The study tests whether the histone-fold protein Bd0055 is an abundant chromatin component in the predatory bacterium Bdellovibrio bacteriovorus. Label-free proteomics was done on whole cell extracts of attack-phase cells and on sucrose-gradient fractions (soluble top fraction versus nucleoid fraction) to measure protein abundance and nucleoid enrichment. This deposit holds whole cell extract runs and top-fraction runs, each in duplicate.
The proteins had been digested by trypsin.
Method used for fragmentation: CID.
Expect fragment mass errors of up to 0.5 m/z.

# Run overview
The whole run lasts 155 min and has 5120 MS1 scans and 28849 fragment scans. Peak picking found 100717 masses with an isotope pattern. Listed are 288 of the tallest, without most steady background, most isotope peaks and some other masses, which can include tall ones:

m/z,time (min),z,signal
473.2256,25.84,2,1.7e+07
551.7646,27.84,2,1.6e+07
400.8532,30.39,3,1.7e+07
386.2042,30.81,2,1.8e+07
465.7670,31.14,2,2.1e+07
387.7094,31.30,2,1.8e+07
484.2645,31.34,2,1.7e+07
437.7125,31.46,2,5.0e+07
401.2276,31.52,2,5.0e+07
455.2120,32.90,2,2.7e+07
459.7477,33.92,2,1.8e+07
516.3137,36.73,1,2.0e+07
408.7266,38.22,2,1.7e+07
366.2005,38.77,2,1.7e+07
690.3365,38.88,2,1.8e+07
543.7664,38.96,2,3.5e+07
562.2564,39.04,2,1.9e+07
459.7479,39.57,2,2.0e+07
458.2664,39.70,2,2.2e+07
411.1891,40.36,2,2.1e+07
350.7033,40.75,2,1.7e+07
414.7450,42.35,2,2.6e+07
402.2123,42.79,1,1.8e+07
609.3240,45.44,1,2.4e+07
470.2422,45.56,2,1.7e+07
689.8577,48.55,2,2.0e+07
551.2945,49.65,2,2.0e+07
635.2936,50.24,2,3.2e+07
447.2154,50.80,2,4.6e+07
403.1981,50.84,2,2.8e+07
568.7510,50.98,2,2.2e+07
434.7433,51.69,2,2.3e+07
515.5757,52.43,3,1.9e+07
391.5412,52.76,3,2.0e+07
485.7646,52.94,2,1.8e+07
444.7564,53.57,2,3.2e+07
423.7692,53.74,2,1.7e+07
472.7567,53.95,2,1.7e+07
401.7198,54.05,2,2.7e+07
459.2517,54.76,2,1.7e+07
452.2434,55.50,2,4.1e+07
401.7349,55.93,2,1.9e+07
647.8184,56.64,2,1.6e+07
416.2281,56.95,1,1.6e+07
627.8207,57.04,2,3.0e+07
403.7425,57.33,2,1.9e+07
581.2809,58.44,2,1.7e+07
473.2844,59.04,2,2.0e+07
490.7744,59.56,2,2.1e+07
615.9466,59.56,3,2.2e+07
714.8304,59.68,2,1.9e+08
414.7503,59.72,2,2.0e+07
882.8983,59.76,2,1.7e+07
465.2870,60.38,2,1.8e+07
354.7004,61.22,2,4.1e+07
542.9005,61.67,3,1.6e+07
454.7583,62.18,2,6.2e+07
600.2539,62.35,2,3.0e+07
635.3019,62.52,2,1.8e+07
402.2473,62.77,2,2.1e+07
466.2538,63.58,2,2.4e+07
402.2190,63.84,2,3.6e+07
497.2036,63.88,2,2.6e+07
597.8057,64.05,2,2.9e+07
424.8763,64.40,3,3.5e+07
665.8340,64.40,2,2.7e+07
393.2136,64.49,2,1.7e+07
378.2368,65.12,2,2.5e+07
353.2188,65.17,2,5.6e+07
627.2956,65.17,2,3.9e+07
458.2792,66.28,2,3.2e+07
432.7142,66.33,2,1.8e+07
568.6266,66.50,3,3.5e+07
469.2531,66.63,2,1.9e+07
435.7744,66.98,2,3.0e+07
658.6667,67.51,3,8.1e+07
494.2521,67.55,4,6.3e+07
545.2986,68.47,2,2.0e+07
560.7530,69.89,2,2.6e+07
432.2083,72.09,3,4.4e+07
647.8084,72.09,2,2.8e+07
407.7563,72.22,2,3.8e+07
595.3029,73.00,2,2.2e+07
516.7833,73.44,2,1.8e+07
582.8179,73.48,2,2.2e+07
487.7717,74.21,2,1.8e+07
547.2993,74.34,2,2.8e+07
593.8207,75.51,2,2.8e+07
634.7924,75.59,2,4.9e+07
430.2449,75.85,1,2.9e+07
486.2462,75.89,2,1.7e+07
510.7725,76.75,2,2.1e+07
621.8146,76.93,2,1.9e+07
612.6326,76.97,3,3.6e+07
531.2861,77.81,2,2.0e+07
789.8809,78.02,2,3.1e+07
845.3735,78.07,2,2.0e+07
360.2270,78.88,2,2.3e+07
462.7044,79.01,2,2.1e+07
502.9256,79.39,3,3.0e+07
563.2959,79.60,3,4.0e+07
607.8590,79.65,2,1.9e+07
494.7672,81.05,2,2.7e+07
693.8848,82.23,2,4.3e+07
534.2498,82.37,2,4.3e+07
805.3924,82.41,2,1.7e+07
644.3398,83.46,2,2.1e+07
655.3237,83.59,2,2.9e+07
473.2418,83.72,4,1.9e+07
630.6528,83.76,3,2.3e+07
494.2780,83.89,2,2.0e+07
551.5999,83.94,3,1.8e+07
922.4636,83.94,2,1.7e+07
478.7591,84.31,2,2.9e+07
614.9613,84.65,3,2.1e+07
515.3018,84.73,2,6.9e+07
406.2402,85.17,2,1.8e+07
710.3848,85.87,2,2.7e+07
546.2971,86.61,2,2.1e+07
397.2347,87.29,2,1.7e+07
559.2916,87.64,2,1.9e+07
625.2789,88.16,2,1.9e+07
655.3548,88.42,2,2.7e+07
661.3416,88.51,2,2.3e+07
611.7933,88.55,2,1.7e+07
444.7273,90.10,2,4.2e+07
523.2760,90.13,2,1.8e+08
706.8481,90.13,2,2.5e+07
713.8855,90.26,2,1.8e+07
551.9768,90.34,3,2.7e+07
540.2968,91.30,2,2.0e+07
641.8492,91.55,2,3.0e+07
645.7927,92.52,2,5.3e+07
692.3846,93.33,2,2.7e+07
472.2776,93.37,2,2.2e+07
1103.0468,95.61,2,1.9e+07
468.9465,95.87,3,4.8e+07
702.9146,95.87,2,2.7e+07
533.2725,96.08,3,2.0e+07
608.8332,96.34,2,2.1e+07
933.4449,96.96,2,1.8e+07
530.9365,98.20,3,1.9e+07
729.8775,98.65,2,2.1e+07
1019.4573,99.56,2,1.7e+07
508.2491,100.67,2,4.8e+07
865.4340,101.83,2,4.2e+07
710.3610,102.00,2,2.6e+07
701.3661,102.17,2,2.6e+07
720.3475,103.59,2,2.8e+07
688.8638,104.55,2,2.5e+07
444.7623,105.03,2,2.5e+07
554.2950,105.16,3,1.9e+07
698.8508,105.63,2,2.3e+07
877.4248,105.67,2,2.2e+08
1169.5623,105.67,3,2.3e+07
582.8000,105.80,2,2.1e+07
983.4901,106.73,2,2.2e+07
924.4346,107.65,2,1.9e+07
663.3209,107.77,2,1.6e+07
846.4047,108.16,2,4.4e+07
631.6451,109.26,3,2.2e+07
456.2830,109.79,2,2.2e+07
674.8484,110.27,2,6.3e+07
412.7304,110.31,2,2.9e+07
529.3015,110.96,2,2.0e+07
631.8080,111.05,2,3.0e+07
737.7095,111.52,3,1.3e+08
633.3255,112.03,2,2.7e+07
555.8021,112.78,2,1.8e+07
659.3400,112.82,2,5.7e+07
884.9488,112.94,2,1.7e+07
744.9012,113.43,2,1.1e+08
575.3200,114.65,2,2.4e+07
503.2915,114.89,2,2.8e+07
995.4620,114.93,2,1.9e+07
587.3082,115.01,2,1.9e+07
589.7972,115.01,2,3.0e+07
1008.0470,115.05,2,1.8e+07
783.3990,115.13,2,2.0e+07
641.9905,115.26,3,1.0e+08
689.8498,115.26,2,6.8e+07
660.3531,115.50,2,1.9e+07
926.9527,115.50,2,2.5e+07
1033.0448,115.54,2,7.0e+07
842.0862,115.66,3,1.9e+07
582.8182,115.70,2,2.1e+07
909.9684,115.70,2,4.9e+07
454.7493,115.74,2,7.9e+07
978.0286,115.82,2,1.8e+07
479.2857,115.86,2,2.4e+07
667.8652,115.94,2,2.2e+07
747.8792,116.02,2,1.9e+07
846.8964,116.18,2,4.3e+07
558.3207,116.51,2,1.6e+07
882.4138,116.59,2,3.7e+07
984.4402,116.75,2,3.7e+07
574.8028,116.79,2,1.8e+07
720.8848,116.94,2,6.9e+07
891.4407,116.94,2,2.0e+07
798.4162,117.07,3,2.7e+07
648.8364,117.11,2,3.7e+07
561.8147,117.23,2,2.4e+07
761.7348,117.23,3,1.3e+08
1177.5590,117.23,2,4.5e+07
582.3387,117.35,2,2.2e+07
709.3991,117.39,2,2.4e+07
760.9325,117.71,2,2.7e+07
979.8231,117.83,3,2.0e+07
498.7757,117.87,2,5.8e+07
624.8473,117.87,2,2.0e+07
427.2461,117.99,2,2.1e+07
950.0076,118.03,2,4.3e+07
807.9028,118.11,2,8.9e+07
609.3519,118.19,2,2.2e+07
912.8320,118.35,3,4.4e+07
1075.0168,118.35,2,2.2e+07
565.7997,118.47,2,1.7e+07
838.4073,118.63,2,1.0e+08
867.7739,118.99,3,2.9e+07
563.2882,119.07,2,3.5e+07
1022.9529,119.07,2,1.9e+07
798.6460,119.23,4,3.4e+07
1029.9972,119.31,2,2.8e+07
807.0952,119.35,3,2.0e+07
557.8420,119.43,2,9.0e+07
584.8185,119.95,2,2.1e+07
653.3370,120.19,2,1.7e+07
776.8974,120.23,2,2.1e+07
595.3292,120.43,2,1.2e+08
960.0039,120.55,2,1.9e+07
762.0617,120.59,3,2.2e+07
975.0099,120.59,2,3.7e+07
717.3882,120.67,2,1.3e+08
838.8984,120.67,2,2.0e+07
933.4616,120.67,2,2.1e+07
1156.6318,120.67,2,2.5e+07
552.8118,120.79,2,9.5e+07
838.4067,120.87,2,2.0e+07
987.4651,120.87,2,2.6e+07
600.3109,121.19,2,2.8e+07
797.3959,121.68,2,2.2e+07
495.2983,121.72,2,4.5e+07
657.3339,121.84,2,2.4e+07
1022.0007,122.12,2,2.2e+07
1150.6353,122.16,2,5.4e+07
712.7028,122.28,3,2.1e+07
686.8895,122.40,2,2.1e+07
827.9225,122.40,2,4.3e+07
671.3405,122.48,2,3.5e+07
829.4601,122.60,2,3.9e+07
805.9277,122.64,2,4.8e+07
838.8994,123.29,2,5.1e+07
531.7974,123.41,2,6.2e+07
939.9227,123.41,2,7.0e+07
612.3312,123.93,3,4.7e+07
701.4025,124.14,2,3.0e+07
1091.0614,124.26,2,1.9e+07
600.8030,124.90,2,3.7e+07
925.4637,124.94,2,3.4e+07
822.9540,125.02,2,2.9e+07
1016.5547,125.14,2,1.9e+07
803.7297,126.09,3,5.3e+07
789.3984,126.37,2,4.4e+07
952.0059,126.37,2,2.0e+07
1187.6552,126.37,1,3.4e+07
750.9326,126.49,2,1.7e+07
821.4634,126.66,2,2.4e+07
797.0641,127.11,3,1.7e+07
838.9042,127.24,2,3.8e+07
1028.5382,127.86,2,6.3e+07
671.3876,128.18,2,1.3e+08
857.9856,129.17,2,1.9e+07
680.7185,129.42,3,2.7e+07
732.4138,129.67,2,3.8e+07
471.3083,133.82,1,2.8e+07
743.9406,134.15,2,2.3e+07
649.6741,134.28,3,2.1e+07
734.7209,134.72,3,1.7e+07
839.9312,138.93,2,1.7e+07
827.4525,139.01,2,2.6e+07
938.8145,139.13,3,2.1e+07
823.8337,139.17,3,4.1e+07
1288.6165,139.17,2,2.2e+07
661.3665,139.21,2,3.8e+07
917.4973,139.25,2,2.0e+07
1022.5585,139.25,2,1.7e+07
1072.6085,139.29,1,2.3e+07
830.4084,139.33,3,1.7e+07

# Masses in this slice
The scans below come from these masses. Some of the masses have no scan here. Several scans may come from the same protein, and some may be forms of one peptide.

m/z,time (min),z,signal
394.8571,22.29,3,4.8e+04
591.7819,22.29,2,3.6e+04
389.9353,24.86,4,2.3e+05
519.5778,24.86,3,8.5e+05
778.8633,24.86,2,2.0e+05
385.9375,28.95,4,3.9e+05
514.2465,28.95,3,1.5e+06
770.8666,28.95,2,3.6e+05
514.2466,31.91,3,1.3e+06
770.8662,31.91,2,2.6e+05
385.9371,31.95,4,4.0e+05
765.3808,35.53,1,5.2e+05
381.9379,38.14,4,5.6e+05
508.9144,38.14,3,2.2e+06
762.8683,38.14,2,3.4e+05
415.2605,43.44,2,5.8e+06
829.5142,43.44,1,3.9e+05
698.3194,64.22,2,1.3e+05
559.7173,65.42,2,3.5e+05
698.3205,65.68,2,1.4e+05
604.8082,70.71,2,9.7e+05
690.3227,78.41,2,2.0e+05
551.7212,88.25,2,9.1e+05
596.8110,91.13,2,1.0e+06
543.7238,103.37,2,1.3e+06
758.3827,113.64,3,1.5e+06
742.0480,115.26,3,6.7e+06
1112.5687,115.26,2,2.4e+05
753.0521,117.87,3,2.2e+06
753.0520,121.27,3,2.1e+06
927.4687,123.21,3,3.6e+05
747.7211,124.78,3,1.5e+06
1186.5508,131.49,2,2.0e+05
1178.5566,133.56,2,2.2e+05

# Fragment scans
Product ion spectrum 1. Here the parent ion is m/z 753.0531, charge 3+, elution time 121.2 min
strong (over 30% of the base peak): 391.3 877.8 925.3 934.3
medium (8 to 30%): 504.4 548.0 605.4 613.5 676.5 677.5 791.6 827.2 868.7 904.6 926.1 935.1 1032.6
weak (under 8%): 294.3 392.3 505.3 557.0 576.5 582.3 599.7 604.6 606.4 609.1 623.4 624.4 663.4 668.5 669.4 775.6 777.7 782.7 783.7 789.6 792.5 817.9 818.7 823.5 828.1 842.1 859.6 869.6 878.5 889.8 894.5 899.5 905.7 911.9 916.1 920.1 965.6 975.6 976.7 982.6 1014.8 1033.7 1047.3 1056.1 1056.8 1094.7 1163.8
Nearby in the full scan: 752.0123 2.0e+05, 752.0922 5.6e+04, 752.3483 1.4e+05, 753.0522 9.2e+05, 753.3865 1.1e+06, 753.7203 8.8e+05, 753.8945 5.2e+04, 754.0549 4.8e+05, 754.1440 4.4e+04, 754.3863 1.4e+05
Sequence: SPM[+15.9949]HIQLAAEMGADIATIPFK
Assignment confidence: 70%
Alternative assignments: SPM[+15.9949]HIQIAAEMGADIATIPFK (confidence 30%)
Protein: Probable transaldolase (tal, Q6MRM6)
Matched peaks under the best match:
  294.3 y2
  391.3 y3
  392.3 y3 M+1
  504.4 y4
  505.3 y4 M+1
  548.0 b10 2+
  605.4 y5
  606.4 y5 M+1
  613.5 b11 2+
  676.5 y6
  789.6 y7
  791.6 b15 2+
  823.5 b7
  827.2 b16 2+
  868.7 b17-H2O 2+
  877.8 b17 2+
  894.5 b8
  904.6 y8
  905.7 y8 M+1
  925.3 b18-H2O 2+
  934.3 b18 2+
  965.6 b9
  975.6 y9
  976.7 y9 M+1
  1032.6 y10
  1033.7 y10 M+1
  1056.1 b20 2+
  1094.7 b10
  1163.8 y11

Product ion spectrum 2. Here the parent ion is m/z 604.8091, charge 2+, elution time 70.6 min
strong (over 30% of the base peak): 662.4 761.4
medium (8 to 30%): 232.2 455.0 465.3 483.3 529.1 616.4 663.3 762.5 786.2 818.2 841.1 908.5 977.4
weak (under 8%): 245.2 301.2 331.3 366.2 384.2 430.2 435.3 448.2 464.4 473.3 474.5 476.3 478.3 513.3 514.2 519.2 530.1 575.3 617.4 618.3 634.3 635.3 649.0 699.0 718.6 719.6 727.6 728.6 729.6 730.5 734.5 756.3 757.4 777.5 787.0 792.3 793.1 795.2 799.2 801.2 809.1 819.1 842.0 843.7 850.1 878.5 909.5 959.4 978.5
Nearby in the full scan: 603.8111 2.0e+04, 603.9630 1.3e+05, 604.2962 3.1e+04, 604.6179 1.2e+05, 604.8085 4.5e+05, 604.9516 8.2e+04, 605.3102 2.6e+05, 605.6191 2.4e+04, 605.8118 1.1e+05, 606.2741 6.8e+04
Sequence: AGATM[+15.9949]VSPFVGR
Assignment confidence: 99%
Alternative assignments: nothing close
Protein: Probable transaldolase (tal, Q6MRM6)
Matched peaks:
  232.2 y2
  301.2 b4
  331.3 y3
  430.2 b5-H2O
  448.2 b5
  455.0 y8 2+
  478.3 y4
  519.2 a6
  529.1 b6-H2O
  530.1 b6-H2O M+1
  575.3 y5
  634.3 b7
  635.3 b7 M+1
  662.4 y6
  663.3 y6 M+1
  761.4 y7
  762.5 y7 M+1
  878.5 b9
  908.5 y8
  909.5 y8 M+1
  959.4 b10-H2O
  977.4 b10
  978.5 b10 M+1

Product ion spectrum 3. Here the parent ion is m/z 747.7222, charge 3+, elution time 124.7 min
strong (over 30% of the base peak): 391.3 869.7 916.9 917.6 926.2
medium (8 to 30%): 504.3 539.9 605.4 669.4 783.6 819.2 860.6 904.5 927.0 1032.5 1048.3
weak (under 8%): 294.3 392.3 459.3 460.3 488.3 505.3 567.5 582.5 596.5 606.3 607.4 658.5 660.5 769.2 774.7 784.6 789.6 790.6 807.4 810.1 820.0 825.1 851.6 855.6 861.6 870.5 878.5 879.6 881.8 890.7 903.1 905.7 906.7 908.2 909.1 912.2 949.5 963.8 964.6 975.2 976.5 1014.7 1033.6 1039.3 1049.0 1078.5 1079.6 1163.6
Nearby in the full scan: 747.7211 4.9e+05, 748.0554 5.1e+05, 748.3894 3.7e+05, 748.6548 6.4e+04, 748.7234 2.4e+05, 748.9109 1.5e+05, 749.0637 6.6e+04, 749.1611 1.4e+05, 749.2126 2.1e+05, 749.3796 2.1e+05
Sequence: SPMHIQLAAEMGADIATIPFK
Assignment confidence: 70%
Alternative assignments: SPMHIQIAAEMGADIATIPFK (confidence 30%)
Protein: Probable transaldolase (tal, Q6MRM6)
Matched peaks under the best match:
  294.3 y2
  391.3 y3
  392.3 y3 M+1
  504.3 y4
  505.3 y4 M+1
  539.9 b10 2+
  582.5 y11 2+
  605.4 y5
  606.3 y5 M+1
  658.5 y6-H2O
  669.4 b13 2+
  783.6 b15 2+
  807.4 b7
  819.2 b16 2+
  860.6 b17-H2O 2+
  869.7 b17 2+
  878.5 b8
  879.6 b8 M+1
  904.5 y8
  905.7 y8 M+1
  916.9 b18-H2O 2+
  926.2 b18 2+
  949.5 b9
  1032.5 y10
  1033.6 y10 M+1
  1048.3 b20 2+
  1078.5 b10
  1079.6 b10 M+1
  1163.6 y11

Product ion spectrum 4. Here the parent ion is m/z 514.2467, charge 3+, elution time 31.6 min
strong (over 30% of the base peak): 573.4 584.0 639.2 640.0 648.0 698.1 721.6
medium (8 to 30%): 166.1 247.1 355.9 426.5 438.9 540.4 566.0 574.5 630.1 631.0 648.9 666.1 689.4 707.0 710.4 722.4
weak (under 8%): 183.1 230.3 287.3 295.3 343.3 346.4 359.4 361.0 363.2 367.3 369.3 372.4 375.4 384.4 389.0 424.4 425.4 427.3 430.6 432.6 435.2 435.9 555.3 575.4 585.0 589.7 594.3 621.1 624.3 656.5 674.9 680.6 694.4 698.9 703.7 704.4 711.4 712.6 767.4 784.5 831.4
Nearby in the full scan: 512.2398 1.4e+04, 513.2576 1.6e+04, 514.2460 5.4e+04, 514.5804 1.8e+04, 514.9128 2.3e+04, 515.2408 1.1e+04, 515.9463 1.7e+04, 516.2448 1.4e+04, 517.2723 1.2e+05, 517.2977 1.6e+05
Sequence: VM[+15.9949]QSMTHHPLTDK
Assignment confidence: 99%
Alternative assignments: nothing close
Protein: Probable transaldolase (tal, Q6MRM6)
Matched peaks:
  247.1 b2
  355.9 y6 2+
  363.2 y3
  424.4 y7 2+
  540.4 y9 2+
  555.3 y5-H2O
  573.4 y5
  574.5 y5 M+1
  584.0 y10 2+
  648.0 y11 2+
  694.4 b6
  698.1 b12 2+
  710.4 y6
  711.4 y6 M+1
  721.6 y12 2+
  831.4 b7

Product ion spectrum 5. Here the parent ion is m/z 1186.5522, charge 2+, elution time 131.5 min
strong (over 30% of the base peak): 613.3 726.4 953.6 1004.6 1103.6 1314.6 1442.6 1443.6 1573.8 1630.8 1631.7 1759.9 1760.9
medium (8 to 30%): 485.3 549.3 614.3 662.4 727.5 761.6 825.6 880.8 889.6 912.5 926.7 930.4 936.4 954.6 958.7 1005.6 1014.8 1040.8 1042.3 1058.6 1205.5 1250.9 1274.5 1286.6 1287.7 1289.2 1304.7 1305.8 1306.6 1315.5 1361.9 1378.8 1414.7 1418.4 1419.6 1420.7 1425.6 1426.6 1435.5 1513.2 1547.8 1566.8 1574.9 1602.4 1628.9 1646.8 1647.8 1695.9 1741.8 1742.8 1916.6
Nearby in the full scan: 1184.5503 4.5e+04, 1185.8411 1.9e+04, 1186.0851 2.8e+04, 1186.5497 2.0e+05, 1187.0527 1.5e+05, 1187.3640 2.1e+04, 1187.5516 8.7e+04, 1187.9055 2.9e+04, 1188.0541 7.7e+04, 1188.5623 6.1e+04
Sequence: LDDIGVEGMQM[+15.9949]VDQVIQM[+15.9949]YR
Assignment confidence: 99%
Alternative assignments: nothing close
Protein: Probable transaldolase (tal, Q6MRM6)
Matched peaks:
  485.3 y3
  613.3 y4
  614.3 y4 M+1
  726.4 y5
  727.5 y5 M+1
  825.6 y6
  912.5 b9-H2O
  930.4 b9
  936.4 y7-NH3
  953.6 y7
  954.6 y7 M+1
  958.7 y16 2+
  1058.6 b10
  1205.5 b11
  1286.6 b12-H2O
  1287.7 b12-NH3
  1304.7 b12
  1305.8 b12 M+1
  1314.6 y10
  1315.5 y10 M+1
  1419.6 b13
  1420.7 b13 M+1
  1442.6 y11
  1443.6 y11 M+1
  1547.8 b14
  1573.8 y12
  1574.9 y12 M+1
  1630.8 y13
  1631.7 y13 M+1
  1646.8 b15
  1647.8 b15 M+1
  1741.8 y14-H2O or b16-H2O
  1759.9 y14
  1760.9 y14 M+1

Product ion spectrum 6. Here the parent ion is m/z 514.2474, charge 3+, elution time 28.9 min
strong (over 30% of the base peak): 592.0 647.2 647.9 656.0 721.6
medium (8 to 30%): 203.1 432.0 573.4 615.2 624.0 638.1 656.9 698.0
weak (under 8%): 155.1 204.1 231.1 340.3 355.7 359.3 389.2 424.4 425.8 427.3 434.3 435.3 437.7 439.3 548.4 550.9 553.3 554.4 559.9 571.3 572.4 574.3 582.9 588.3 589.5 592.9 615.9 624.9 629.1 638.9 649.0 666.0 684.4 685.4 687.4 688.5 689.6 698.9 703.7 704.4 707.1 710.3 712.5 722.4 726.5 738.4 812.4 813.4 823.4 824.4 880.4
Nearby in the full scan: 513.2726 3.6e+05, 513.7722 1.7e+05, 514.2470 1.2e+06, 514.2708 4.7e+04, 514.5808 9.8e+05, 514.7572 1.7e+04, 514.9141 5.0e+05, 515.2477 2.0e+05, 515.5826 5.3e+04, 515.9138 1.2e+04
Same precursor as scan 4, but 3 min earlier. A modification may sit on another residue here, which would move the fragments between the two sites. Shared peaks include scan 4's b12 2+, y5, y6, y6 2+ and y12 2+.
Sequence: VMQSM[+15.9949]THHPLTDK
Assignment confidence: 99%
Alternative assignments: nothing close
Protein: Probable transaldolase (tal, Q6MRM6)
Matched peaks:
  203.1 a2
  231.1 b2
  355.7 y6 2+
  548.4 y9 2+
  573.4 y5
  574.3 y5 M+1
  592.0 y10 2+
  656.0 y11 2+
  698.0 b12 2+
  710.3 y6
  721.6 y12 2+

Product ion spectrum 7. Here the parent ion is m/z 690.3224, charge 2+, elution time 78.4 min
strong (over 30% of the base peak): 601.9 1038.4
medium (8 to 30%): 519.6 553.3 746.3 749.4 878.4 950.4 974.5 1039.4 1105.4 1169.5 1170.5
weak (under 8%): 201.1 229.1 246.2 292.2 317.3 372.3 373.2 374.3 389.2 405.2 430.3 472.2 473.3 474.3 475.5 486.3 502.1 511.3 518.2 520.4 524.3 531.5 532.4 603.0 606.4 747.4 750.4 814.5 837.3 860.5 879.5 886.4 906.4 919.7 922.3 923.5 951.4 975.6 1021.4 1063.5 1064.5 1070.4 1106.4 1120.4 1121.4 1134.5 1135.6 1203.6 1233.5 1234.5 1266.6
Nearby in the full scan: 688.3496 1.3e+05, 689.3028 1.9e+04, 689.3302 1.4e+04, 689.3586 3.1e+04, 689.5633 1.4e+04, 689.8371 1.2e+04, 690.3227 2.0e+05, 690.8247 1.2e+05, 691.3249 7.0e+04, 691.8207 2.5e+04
Sequence: IPMC[+57.0215]EDGM[+15.9949]IAVK
Assignment confidence: 99%
Alternative assignments: nothing close
Protein: Probable transaldolase (tal, Q6MRM6)
Matched peaks:
  229.1 y2-NH3
  246.2 y2
  317.3 y3
  430.3 y4
  474.3 a4
  502.1 b4
  519.6 y9 2+
  746.3 b6
  747.4 b6 M+1
  749.4 y7
  750.4 y7 M+1
  860.5 y8-H2O
  878.4 y8
  879.5 y8 M+1
  950.4 b8
  951.4 b8 M+1
  1021.4 y9-NH3
  1038.4 y9
  1039.4 y9 M+1
  1063.5 b9
  1064.5 b9 M+1
  1134.5 b10
  1135.6 b10 M+1
  1169.5 y10
  1170.5 y10 M+1
  1233.5 b11
  1234.5 b11 M+1
  1266.6 y11

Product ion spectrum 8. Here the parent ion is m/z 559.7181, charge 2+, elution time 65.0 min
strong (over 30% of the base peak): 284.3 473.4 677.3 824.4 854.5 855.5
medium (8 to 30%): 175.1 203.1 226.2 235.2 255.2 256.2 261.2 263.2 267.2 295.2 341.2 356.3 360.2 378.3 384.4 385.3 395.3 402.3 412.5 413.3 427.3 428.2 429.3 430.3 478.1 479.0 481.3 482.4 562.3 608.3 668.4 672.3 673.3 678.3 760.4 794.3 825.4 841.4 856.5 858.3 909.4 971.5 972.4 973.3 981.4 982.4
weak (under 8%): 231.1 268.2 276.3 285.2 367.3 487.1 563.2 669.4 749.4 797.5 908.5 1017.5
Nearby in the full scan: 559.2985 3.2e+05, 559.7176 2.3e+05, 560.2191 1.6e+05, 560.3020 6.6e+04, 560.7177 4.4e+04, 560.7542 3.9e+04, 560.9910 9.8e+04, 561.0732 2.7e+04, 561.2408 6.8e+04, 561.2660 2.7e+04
Sequence: M[+15.9949]FM[+15.9949]DDWNK
Assignment confidence: 99%
Alternative assignments: nothing close
Protein: Probable transaldolase (tal, Q6MRM6)
Matched peaks:
  261.2 y2
  267.2 a2
  295.2 b2
  430.3 y3-NH3
  562.3 y4
  672.3 b5
  673.3 b5 M+1
  677.3 y5
  678.3 y5 M+1
  824.4 y6
  825.4 y6 M+1
  858.3 b6
  971.5 y7
  972.4 b7

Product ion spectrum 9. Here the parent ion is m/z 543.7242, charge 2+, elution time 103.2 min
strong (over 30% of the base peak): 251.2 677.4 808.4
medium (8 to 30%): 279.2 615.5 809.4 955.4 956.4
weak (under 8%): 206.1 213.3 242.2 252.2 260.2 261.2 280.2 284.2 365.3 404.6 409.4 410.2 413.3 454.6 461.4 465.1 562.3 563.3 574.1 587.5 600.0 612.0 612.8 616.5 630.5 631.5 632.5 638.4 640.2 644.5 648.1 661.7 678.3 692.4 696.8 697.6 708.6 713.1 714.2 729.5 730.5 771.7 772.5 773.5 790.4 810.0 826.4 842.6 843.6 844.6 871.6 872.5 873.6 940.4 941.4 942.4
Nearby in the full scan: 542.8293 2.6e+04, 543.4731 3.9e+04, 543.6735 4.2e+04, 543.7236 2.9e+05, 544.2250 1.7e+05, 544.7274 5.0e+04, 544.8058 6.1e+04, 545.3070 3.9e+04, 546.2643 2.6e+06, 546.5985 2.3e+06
Against scan 8, this peptide measures about 31.99 Da lighter. Shared peaks include scan 8's y4 and y5. Moved by the same mass: that scan's b5 to 640.2, b6 to 826.4.
Sequence: MFMDDWNK
Assignment confidence: 99%
Alternative assignments: nothing close
Protein: Probable transaldolase (tal, Q6MRM6)
Matched peaks:
  251.2 a2
  279.2 b2
  410.2 b3
  562.3 y4
  563.3 y4 M+1
  640.2 b5
  677.4 y5
  678.3 y5 M+1
  808.4 y6
  809.4 y6 M+1
  826.4 b6
  955.4 y7
  956.4 y7 M+1

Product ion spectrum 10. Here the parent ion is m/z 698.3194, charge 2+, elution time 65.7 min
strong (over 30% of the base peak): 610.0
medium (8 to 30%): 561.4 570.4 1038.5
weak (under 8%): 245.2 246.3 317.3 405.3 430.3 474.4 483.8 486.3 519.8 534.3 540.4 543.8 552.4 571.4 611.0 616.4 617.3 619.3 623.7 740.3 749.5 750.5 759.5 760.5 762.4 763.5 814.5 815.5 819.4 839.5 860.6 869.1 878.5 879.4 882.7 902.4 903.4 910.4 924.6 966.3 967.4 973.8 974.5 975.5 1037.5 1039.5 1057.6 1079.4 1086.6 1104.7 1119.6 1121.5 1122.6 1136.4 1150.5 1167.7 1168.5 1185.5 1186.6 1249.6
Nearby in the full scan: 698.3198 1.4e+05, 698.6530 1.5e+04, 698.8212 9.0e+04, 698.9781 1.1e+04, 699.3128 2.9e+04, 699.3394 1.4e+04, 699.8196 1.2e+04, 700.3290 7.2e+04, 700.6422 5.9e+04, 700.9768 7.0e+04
Relative to scan 7, the neutral mass is about 15.99 Da heavier. The peaks in common include that scan's y2, y3, y4, y7, y8, y9 and y9 2+. Moved by the same mass: scan 7's b6 to 762.4, b8 to 966.3, b9 to 1079.4, b10 to 1150.5, b11 to 1249.6.
Sequence: IPM[+15.9949]C[+57.0215]EDGM[+15.9949]IAVK
Assignment confidence: 99%
Alternative assignments: nothing close
Protein: Probable transaldolase (tal, Q6MRM6)
Matched peaks:
  246.3 y2
  317.3 y3
  430.3 y4
  519.8 y9 2+
  617.3 y6-NH3
  749.5 y7
  750.5 y7 M+1
  762.4 b6
  763.5 b6 M+1
  878.5 y8
  879.4 y8 M+1
  966.3 b8
  967.4 b8 M+1
  1038.5 y9
  1039.5 y9 M+1
  1079.4 b9
  1150.5 b10
  1185.5 y10
  1186.6 y10 M+1
  1249.6 b11

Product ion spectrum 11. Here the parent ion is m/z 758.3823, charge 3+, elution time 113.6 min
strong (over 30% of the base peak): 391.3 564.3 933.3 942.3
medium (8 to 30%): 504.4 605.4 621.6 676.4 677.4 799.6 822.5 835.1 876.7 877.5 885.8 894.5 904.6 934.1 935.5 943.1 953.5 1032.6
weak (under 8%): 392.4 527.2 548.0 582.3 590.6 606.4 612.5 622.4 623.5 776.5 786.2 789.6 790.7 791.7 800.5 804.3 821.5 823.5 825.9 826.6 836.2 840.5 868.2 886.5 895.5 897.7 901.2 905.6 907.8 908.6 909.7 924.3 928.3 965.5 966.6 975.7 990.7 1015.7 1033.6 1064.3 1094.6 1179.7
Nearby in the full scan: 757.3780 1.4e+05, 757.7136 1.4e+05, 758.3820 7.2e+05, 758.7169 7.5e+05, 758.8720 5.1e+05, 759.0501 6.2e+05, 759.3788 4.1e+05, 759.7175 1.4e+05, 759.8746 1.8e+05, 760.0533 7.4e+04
Sequence: SPM[+15.9949]HIQLAAEM[+15.9949]GADIATIPFK
Assignment confidence: 70%
Alternative assignments: SPM[+15.9949]HIQIAAEM[+15.9949]GADIATIPFK (confidence 30%)
Protein: Probable transaldolase (tal, Q6MRM6)
Matched peaks under the best match:
  391.3 y3
  392.4 y3 M+1
  504.4 y4
  548.0 b10 2+
  564.3 b5-H2O
  582.3 b5
  605.4 y5
  606.4 y5 M+1
  621.6 b11 2+
  676.4 y6
  789.6 y7
  799.6 b15 2+
  835.1 b16 2+
  876.7 b17-H2O 2+
  885.8 b17 2+
  886.5 y8-H2O
  894.5 b8
  895.5 b8 M+1
  904.6 y8
  905.6 y8 M+1
  933.3 b18-H2O 2+
  942.3 b18 2+
  965.5 b9
  966.6 b9 M+1
  975.7 y9
  990.7 b19 2+
  1032.6 y10
  1033.6 y10 M+1
  1094.6 b10
  1179.7 y11

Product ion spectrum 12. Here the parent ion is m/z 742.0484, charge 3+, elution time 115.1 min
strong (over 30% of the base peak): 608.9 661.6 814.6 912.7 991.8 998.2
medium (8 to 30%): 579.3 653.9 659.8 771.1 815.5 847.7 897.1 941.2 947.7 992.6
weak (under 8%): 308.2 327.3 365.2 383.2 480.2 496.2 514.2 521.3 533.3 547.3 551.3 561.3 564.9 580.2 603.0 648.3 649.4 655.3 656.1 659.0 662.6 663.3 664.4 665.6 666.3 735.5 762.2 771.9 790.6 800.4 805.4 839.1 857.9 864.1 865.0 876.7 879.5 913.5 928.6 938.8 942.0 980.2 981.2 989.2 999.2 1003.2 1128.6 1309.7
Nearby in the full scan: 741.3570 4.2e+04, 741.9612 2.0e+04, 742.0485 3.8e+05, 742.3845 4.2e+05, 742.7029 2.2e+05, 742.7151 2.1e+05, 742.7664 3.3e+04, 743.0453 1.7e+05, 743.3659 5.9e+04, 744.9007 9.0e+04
Sequence: EITGPVSAEVISLQHEEMVR
Assignment confidence: 99%
Alternative assignments: nothing close
Protein: Probable transaldolase (tal, Q6MRM6)
Matched peaks:
  383.2 b4-H2O
  564.9 y9 2+
  579.3 b6-H2O
  580.2 b6-H2O M+1
  608.9 y16 3+
  661.6 y18 3+
  663.3 y5
  666.3 b7-H2O
  771.1 y13 2+
  800.4 y6
  814.6 y14 2+
  864.1 y15 2+
  912.7 y16 2+
  928.6 y7
  941.2 y17 2+
  991.8 y18 2+

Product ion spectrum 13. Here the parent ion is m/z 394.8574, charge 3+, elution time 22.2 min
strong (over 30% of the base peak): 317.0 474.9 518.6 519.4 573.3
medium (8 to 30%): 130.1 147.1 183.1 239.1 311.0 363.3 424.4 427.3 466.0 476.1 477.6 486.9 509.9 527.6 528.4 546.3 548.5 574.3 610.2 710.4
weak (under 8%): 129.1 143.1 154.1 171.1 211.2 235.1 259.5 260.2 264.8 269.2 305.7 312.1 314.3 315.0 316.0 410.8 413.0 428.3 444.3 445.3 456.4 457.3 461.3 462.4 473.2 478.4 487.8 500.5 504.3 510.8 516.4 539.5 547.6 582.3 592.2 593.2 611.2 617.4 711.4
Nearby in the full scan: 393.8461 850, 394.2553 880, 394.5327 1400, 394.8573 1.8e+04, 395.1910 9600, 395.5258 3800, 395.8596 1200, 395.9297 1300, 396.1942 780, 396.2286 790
Against scan 4, the neutral mass is about 358.17 Da lighter. Recurring here: that scan's y5, y6 and y7 2+. Moved by the same mass, divided by the ion's charge: scan 4's b7 to 473.2 (b4 here), b12 2+ to 518.6 (b9 2+ here).
Sequence: SM[+15.9949]THHPLTDK
Assignment confidence: 99%
Alternative assignments: nothing close
Protein: Probable transaldolase (tal, Q6MRM6)
Matched peaks:
  129.1 y1-H2O
  130.1 y1-NH3
  147.1 y1
  235.1 b2
  305.7 b5 2+
  317.0 y8 3+
  410.8 b7 2+
  424.4 y7 2+
  461.3 b8 2+
  466.0 y8-H2O 2+
  473.2 b4
  474.9 y8 2+
  509.9 b9-H2O 2+
  518.6 b9 2+
  548.5 y9 2+
  573.3 y5
  574.3 y5 M+1
  592.2 b5-H2O
  610.2 b5
  611.2 b5 M+1
  710.4 y6
  711.4 y6 M+1

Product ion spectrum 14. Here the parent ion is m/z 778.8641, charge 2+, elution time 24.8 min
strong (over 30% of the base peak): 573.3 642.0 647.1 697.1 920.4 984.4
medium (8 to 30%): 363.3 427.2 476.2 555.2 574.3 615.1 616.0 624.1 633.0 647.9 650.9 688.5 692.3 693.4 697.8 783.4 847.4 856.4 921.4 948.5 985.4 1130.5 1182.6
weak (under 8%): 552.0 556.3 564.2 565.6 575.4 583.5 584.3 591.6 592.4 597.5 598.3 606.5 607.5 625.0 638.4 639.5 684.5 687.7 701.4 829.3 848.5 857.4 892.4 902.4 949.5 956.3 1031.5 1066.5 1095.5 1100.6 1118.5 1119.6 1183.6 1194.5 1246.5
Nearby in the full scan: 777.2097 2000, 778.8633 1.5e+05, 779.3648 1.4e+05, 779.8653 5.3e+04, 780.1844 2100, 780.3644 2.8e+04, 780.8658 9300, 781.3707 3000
Sequence: VM[+15.9949]QSM[+15.9949]THHPLTDK
Assignment confidence: 99%
Alternative assignments: nothing close
Protein: Probable transaldolase (tal, Q6MRM6)
Matched peaks:
  363.3 y3
  476.2 y4
  555.2 y5-H2O
  573.3 y5
  574.3 y5 M+1
  692.3 y6-H2O or b6-H2O
  847.4 y7
  848.5 y7 M+1
  948.5 y8
  949.5 y8 M+1
  984.4 b8
  985.4 b8 M+1
  1095.5 y9
  1182.6 y10
  1183.6 y10 M+1
  1194.5 b10

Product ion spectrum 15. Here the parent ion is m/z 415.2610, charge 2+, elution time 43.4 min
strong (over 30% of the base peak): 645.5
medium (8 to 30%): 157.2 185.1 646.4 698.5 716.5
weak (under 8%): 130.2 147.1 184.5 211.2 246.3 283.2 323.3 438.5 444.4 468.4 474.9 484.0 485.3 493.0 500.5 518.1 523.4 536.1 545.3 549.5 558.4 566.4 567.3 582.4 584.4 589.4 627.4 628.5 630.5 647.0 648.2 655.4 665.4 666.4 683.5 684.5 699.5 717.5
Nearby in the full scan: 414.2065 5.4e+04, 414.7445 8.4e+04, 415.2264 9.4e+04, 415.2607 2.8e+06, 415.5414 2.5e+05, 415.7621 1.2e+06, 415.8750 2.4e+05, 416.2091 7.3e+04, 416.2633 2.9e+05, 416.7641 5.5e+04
Sequence: LASNVVVK
Assignment confidence: 99%
Alternative assignments: nothing close
Protein: Probable transaldolase (tal, Q6MRM6)
Matched peaks:
  147.1 y1
  157.2 a2
  185.1 b2
  246.3 y2
  444.4 y4
  558.4 y5
  566.4 b6-H2O
  584.4 b6
  627.4 y6-H2O
  645.5 y6
  646.4 y6 M+1
  655.4 a7
  665.4 b7-H2O
  683.5 b7
  684.5 b7 M+1
  698.5 y7-H2O
  716.5 y7
  717.5 y7 M+1

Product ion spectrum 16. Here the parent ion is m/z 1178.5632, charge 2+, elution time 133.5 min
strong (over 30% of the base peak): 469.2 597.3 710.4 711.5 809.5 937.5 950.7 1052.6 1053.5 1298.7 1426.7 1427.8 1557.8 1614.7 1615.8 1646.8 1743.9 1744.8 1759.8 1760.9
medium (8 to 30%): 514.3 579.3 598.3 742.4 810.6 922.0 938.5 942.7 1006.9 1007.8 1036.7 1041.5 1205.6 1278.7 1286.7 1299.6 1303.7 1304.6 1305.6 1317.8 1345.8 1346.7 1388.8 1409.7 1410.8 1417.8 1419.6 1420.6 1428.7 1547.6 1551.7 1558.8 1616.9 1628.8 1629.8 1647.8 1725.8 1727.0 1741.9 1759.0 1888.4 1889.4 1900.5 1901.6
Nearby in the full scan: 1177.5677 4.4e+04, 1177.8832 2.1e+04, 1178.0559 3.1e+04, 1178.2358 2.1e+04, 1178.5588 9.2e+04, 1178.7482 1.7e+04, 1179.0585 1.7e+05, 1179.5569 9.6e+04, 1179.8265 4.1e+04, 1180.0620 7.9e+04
Against scan 5, this peptide measures about 15.98 Da lighter. The peaks in common include that scan's b11, b12, b13, b14 and b15. Shifted by that mass: that scan's y3 to 469.2, y4 to 597.3, y5 to 710.4, y6 to 809.5, y7 to 937.5.
Sequence: LDDIGVEGMQM[+15.9949]VDQVIQMYR
Assignment confidence: 90%
Alternative assignments: nothing close
Protein: Probable transaldolase (tal, Q6MRM6)
Matched peaks:
  469.2 y3
  514.3 b5
  579.3 y4-H2O
  597.3 y4
  598.3 y4 M+1
  710.4 y5
  711.5 y5 M+1
  742.4 b7
  809.5 y6
  810.6 y6 M+1
  922.0 y15 2+
  937.5 y7
  938.5 y7 M+1
  950.7 y16 2+
  1041.5 b10-NH3
  1052.6 y8
  1053.5 y8 M+1
  1205.6 b11
  1298.7 y10
  1299.6 y10 M+1
  1304.6 b12
  1305.6 b12 M+1
  1409.7 y11-NH3
  1410.8 y11-NH3 M+1
  1419.6 b13
  1420.6 b13 M+1
  1426.7 y11
  1427.8 y11 M+1
  1547.6 b14
  1557.8 y12
  1558.8 y12 M+1
  1614.7 y13
  1615.8 y13 M+1
  1628.8 b15-H2O
  1629.8 b15-H2O M+1
  1646.8 b15
  1647.8 b15 M+1
  1725.8 y14-H2O
  1741.9 b16-H2O
  1743.9 y14
  1744.8 y14 M+1
  1759.8 b16
  1760.9 b16 M+1

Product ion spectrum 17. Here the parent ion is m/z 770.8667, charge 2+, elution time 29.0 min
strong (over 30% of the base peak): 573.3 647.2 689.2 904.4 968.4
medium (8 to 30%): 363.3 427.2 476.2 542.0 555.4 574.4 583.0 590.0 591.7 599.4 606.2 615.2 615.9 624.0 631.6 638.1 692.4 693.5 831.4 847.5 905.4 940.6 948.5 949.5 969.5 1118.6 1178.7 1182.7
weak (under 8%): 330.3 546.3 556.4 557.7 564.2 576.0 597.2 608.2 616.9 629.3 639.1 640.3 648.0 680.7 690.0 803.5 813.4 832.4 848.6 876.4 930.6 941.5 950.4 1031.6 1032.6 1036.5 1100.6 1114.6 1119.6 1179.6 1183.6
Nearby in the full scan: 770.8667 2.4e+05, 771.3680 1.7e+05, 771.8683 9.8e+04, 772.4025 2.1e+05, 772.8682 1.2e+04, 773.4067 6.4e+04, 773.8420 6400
Same neutral mass as scan 4, at another charge, but 3 min earlier. A modification may sit on another residue here, which would move the fragments between the two sites. The peaks in common include scan 4's b7, y3 and y5.
Sequence: VMQSM[+15.9949]THHPLTDK
Assignment confidence: 90%
Alternative assignments: VM[+15.9949]QSMTHHPLTDK (confidence 10%)
Protein: Probable transaldolase (tal, Q6MRM6)
Matched peaks under the best match:
  363.3 y3
  476.2 y4
  555.4 y5-H2O
  573.3 y5
  574.4 y5 M+1
  583.0 y10-H2O 2+
  590.0 b10 2+
  692.4 y6-H2O
  803.5 a7
  813.4 b7-H2O
  831.4 b7
  832.4 b7 M+1
  847.5 y7
  848.6 y7 M+1
  930.6 y8-H2O
  948.5 y8
  949.5 y8 M+1
  968.4 b8
  969.5 b8 M+1
  1178.7 b10
  1179.6 b10 M+1
  1182.7 y10
  1183.6 y10 M+1

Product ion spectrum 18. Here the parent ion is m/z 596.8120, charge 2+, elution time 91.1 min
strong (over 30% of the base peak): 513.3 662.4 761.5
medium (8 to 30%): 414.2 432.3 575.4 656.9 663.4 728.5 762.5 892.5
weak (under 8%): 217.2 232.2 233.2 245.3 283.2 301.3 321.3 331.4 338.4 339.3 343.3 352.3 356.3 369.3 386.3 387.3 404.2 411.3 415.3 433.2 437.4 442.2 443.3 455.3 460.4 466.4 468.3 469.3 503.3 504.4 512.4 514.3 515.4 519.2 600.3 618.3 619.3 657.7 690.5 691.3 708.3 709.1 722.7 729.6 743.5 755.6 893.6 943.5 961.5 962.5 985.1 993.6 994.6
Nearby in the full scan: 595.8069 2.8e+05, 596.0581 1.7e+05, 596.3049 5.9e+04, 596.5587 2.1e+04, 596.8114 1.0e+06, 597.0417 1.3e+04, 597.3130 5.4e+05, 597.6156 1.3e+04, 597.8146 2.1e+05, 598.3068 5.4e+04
Against scan 2, the neutral mass is about 15.99 Da lighter. Shared peaks include that scan's b4, y2, y5, y6 and y7. Shifted by that mass: scan 2's b5 to 432.3, b7 to 618.3, b10 to 961.5, y8 to 892.5.
Sequence: AGATMVSPFVGR
Assignment confidence: 99%
Alternative assignments: nothing close
Protein: Probable transaldolase (tal, Q6MRM6)
Matched peaks:
  232.2 y2
  283.2 b4-H2O
  301.3 b4
  414.2 b5-H2O
  415.3 b5-H2O M+1
  432.3 b5
  433.2 b5 M+1
  503.3 a6
  513.3 b6-H2O
  514.3 b6-H2O M+1
  575.4 y5
  600.3 b7-H2O
  618.3 b7
  619.3 b7 M+1
  662.4 y6
  663.4 y6 M+1
  761.5 y7
  762.5 y7 M+1
  892.5 y8
  893.6 y8 M+1
  943.5 b10-H2O
  961.5 b10
  962.5 b10 M+1
  993.6 y9
  994.6 y9 M+1

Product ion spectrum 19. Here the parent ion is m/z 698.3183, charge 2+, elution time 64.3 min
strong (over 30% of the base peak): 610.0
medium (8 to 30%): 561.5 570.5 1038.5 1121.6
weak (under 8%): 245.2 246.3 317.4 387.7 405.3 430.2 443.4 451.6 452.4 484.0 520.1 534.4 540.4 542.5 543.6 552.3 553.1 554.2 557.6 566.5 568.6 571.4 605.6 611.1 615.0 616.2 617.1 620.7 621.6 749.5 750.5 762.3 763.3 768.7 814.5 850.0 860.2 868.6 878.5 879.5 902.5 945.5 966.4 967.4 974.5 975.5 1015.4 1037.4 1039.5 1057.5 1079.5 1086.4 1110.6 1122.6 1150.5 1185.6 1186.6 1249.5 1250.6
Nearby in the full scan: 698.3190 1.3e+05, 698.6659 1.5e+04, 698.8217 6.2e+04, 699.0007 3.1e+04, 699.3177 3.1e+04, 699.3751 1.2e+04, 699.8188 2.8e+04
The same precursor as scan 10. The peaks in common include scan 10's b10, b11, y2, y3, y7, y8, y9 and y10.
Sequence: IPM[+15.9949]C[+57.0215]EDGM[+15.9949]IAVK
Assignment confidence: 99%
Alternative assignments: nothing close
Protein: Probable transaldolase (tal, Q6MRM6)
Matched peaks:
  246.3 y2
  317.4 y3
  749.5 y7
  750.5 y7 M+1
  762.3 b6
  763.3 b6 M+1
  878.5 y8
  879.5 y8 M+1
  966.4 b8
  967.4 b8 M+1
  1038.5 y9
  1039.5 y9 M+1
  1079.5 b9
  1150.5 b10
  1185.6 y10
  1186.6 y10 M+1
  1249.5 b11
  1250.6 b11 M+1

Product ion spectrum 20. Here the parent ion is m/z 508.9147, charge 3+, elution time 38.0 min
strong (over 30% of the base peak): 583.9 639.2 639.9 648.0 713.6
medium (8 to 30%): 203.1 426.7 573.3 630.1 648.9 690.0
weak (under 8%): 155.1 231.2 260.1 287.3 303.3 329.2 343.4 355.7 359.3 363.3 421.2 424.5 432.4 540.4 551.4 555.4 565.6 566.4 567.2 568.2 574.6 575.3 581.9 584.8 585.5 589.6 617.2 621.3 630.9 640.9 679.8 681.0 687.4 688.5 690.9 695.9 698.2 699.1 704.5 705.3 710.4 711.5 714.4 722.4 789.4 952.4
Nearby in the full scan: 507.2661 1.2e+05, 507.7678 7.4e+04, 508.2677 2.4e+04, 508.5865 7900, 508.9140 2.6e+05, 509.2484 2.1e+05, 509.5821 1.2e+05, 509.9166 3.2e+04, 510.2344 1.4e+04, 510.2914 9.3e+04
Compared with scan 4, the neutral mass is about 16.00 Da lighter. Shared peaks include that scan's y5, y6, y7 2+, y9 2+, y10 2+ and y11 2+. Shifted by that mass, divided by the ion's charge: that scan's b2 to 231.2, b12 2+ to 690.0, y12 2+ to 713.6.
Sequence: VMQSMTHHPLTDK
Assignment confidence: 99%
Alternative assignments: nothing close
Protein: Probable transaldolase (tal, Q6MRM6)
Matched peaks:
  203.1 a2
  231.2 b2
  287.3 y5 2+
  424.5 y7 2+
  426.7 y11-H2O 3+ or y11-NH3 3+
  432.4 y11 3+
  540.4 y9 2+
  573.3 y5
  583.9 y10 2+
  648.0 y11 2+
  690.0 b12 2+
  704.5 y12-H2O 2+
  710.4 y6
  711.5 y6 M+1
  713.6 y12 2+

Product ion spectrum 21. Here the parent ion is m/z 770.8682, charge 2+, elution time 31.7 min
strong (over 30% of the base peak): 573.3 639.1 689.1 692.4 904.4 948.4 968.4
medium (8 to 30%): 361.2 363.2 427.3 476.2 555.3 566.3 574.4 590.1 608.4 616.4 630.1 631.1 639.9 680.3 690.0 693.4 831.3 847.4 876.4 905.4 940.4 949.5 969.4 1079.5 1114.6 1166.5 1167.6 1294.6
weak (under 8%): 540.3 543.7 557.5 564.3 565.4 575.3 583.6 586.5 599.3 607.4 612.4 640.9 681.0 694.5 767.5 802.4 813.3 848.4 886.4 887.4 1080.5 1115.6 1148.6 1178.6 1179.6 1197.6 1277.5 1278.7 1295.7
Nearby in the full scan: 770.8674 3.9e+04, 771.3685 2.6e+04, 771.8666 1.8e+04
Same precursor as scan 17, but 3 min later. A modification may sit on another residue here, which would move the fragments between the two sites. Recurring here: that scan's b7, b8, b10, y3, y4, y5, y7 and y8.
Sequence: VM[+15.9949]QSMTHHPLTDK
Assignment confidence: 99%
Alternative assignments: nothing close
Protein: Probable transaldolase (tal, Q6MRM6)
Matched peaks:
  363.2 y3
  476.2 y4
  540.3 y9 2+
  555.3 y5-H2O
  573.3 y5
  574.4 y5 M+1
  692.4 y6-H2O
  693.4 y6-H2O M+1
  813.3 b7-H2O
  831.3 b7
  847.4 y7
  848.4 y7 M+1
  940.4 a8
  948.4 y8
  949.5 y8 M+1
  968.4 b8
  969.4 b8 M+1
  1079.5 y9
  1080.5 y9 M+1
  1148.6 y10-H2O
  1166.5 y10
  1167.6 y10 M+1
  1178.6 b10
  1179.6 b10 M+1
  1277.5 y11-NH3
  1278.7 y11-NH3 M+1
  1294.6 y11
  1295.7 y11 M+1

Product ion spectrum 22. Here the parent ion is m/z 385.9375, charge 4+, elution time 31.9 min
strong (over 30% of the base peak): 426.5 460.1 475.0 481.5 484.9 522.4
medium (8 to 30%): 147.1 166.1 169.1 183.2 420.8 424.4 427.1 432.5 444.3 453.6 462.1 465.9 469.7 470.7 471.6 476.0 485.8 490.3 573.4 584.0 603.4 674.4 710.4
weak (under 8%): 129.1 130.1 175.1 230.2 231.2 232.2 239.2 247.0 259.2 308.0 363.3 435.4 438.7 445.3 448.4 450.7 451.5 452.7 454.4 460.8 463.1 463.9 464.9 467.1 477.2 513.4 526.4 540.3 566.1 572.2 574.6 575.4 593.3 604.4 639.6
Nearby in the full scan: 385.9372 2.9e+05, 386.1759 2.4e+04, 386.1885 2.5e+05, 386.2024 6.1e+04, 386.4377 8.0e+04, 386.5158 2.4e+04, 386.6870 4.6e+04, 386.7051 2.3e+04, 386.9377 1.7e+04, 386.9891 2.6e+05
The same neutral mass as scan 4, at another charge and at about the same time. Shared peaks include scan 4's b2, y5, y6, y7 2+, y9 2+ and y10 2+.
Sequence: VM[+15.9949]QSMTHHPLTDK
Assignment confidence: 99%
Alternative assignments: nothing close
Protein: Probable transaldolase (tal, Q6MRM6)
Matched peaks:
  147.1 y1
  247.0 b2
  424.4 y7 2+
  432.5 y11 3+
  462.1 b4
  463.1 b4 M+1
  465.9 y8-H2O 2+ or b12 3+
  475.0 y8 2+
  481.5 y12 3+
  484.9 b8 2+
  540.3 y9 2+
  573.4 y5
  584.0 y10 2+
  710.4 y6

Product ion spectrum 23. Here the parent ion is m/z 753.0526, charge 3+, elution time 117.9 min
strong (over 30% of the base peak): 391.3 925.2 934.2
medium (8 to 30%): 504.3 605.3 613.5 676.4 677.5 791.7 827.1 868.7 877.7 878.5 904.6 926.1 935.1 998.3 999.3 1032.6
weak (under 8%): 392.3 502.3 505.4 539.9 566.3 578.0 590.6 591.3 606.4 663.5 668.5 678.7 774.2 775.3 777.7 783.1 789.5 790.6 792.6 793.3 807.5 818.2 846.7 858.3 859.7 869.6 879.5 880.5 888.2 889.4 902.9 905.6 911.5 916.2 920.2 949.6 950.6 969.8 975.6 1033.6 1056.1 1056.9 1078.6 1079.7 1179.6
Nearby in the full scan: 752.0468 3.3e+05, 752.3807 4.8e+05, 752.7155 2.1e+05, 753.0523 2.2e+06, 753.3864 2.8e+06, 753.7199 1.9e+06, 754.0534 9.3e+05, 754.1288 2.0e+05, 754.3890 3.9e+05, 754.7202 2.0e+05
Sequence: SPMHIQLAAEM[+15.9949]GADIATIPFK
Assignment confidence: 70%
Alternative assignments: SPMHIQIAAEM[+15.9949]GADIATIPFK (confidence 30%)
Protein: Probable transaldolase (tal, Q6MRM6)
Matched peaks under the best match:
  391.3 y3
  392.3 y3 M+1
  504.3 y4
  505.4 y4 M+1
  539.9 b10 2+
  566.3 b5
  605.3 y5
  606.4 y5 M+1
  613.5 b11 2+
  676.4 y6
  789.5 y7
  790.6 y7 M+1
  791.7 b15 2+
  807.5 b7
  827.1 b16 2+
  868.7 b17-H2O 2+
  877.7 b17 2+
  904.6 y8
  905.6 y8 M+1
  925.2 b18-H2O 2+
  934.2 b18 2+
  949.6 b9
  950.6 b9 M+1
  975.6 y9
  1032.6 y10
  1033.6 y10 M+1
  1056.1 b20 2+
  1078.6 b10
  1079.7 b10 M+1
  1179.6 y11

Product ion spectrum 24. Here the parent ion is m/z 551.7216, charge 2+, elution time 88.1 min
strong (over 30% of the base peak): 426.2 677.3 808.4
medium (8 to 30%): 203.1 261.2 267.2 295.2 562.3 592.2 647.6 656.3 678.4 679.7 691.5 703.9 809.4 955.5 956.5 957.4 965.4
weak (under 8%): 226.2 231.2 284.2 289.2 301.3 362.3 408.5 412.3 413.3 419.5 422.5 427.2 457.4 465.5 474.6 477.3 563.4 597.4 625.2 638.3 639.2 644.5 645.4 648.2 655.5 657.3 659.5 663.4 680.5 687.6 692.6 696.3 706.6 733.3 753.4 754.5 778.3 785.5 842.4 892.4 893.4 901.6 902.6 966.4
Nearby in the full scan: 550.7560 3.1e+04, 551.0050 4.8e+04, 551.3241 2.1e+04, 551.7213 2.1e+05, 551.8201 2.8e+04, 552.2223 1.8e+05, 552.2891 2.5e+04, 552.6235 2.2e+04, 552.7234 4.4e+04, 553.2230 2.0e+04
Against scan 8, the neutral mass is about 15.99 Da lighter. The peaks in common include that scan's b2, y2, y4 and y5. Moved by the same mass: scan 8's b5 to 656.3, b6 to 842.4, y6 to 808.4, y7 to 955.5.
Sequence: M[+15.9949]FMDDWNK
Assignment confidence: 99%
Alternative assignments: nothing close
Protein: Probable transaldolase (tal, Q6MRM6)
Matched peaks:
  261.2 y2
  267.2 a2
  295.2 b2
  426.2 b3
  427.2 b3 M+1
  562.3 y4
  563.4 y4 M+1
  638.3 b5-H2O
  656.3 b5
  657.3 b5 M+1
  677.3 y5
  678.4 y5 M+1
  808.4 y6
  809.4 y6 M+1
  842.4 b6
  955.5 y7

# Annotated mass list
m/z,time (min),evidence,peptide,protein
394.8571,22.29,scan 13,SM[+15.9949]THHPLTDK,tal
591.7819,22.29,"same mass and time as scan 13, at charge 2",SM[+15.9949]THHPLTDK,tal
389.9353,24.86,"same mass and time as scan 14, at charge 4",VM[+15.9949]QSM[+15.9949]THHPLTDK,tal
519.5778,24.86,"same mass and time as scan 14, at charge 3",VM[+15.9949]QSM[+15.9949]THHPLTDK,tal
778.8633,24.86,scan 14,VM[+15.9949]QSM[+15.9949]THHPLTDK,tal
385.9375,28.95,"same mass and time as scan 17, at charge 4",VMQSM[+15.9949]THHPLTDK (site uncertain),tal
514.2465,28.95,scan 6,VMQSM[+15.9949]THHPLTDK,tal
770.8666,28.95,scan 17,VMQSM[+15.9949]THHPLTDK (site uncertain),tal
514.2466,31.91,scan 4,VM[+15.9949]QSMTHHPLTDK,tal
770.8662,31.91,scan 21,VM[+15.9949]QSMTHHPLTDK,tal
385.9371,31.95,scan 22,VM[+15.9949]QSMTHHPLTDK,tal
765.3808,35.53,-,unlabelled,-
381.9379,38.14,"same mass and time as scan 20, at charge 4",VMQSMTHHPLTDK,tal
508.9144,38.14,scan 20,VMQSMTHHPLTDK,tal
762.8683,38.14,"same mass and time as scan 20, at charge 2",VMQSMTHHPLTDK,tal
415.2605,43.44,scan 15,LASNVVVK,tal
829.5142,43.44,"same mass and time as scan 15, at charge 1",LASNVVVK,tal
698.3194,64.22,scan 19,IPM[+15.9949]C[+57.0215]EDGM[+15.9949]IAVK,tal
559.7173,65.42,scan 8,M[+15.9949]FM[+15.9949]DDWNK,tal
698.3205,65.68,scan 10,IPM[+15.9949]C[+57.0215]EDGM[+15.9949]IAVK,tal
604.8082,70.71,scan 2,AGATM[+15.9949]VSPFVGR,tal
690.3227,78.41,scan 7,IPMC[+57.0215]EDGM[+15.9949]IAVK,tal
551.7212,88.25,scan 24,M[+15.9949]FMDDWNK,tal
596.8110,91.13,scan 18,AGATMVSPFVGR,tal
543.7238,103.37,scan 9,MFMDDWNK,tal
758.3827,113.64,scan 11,SPM[+15.9949]HIQLAAEM[+15.9949]GADIATIPFK (I or L uncertain),tal
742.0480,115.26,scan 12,EITGPVSAEVISLQHEEMVR,tal
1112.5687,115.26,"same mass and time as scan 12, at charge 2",EITGPVSAEVISLQHEEMVR,tal
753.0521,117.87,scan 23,SPMHIQLAAEM[+15.9949]GADIATIPFK (I or L uncertain),tal
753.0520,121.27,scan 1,SPM[+15.9949]HIQLAAEMGADIATIPFK (I or L uncertain),tal
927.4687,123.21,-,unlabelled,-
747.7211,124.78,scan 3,SPMHIQLAAEMGADIATIPFK (I or L uncertain),tal
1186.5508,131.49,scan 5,LDDIGVEGMQM[+15.9949]VDQVIQM[+15.9949]YR,tal
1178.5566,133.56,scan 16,LDDIGVEGMQM[+15.9949]VDQVIQMYR,tal

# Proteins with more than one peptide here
- Scans 1, 2, 3, 4, 5, 6, 7, 8, 9, 10, 11, 12, 13, 14, 15, 16, 17, 18, 19, 20, 21, 22, 23 and 24: 9 peptides of Probable transaldolase (tal, Q6MRM6). These scans cover residues 49-68, 76-95, 121-152, 167-200 and 204-211 of its 215 residues.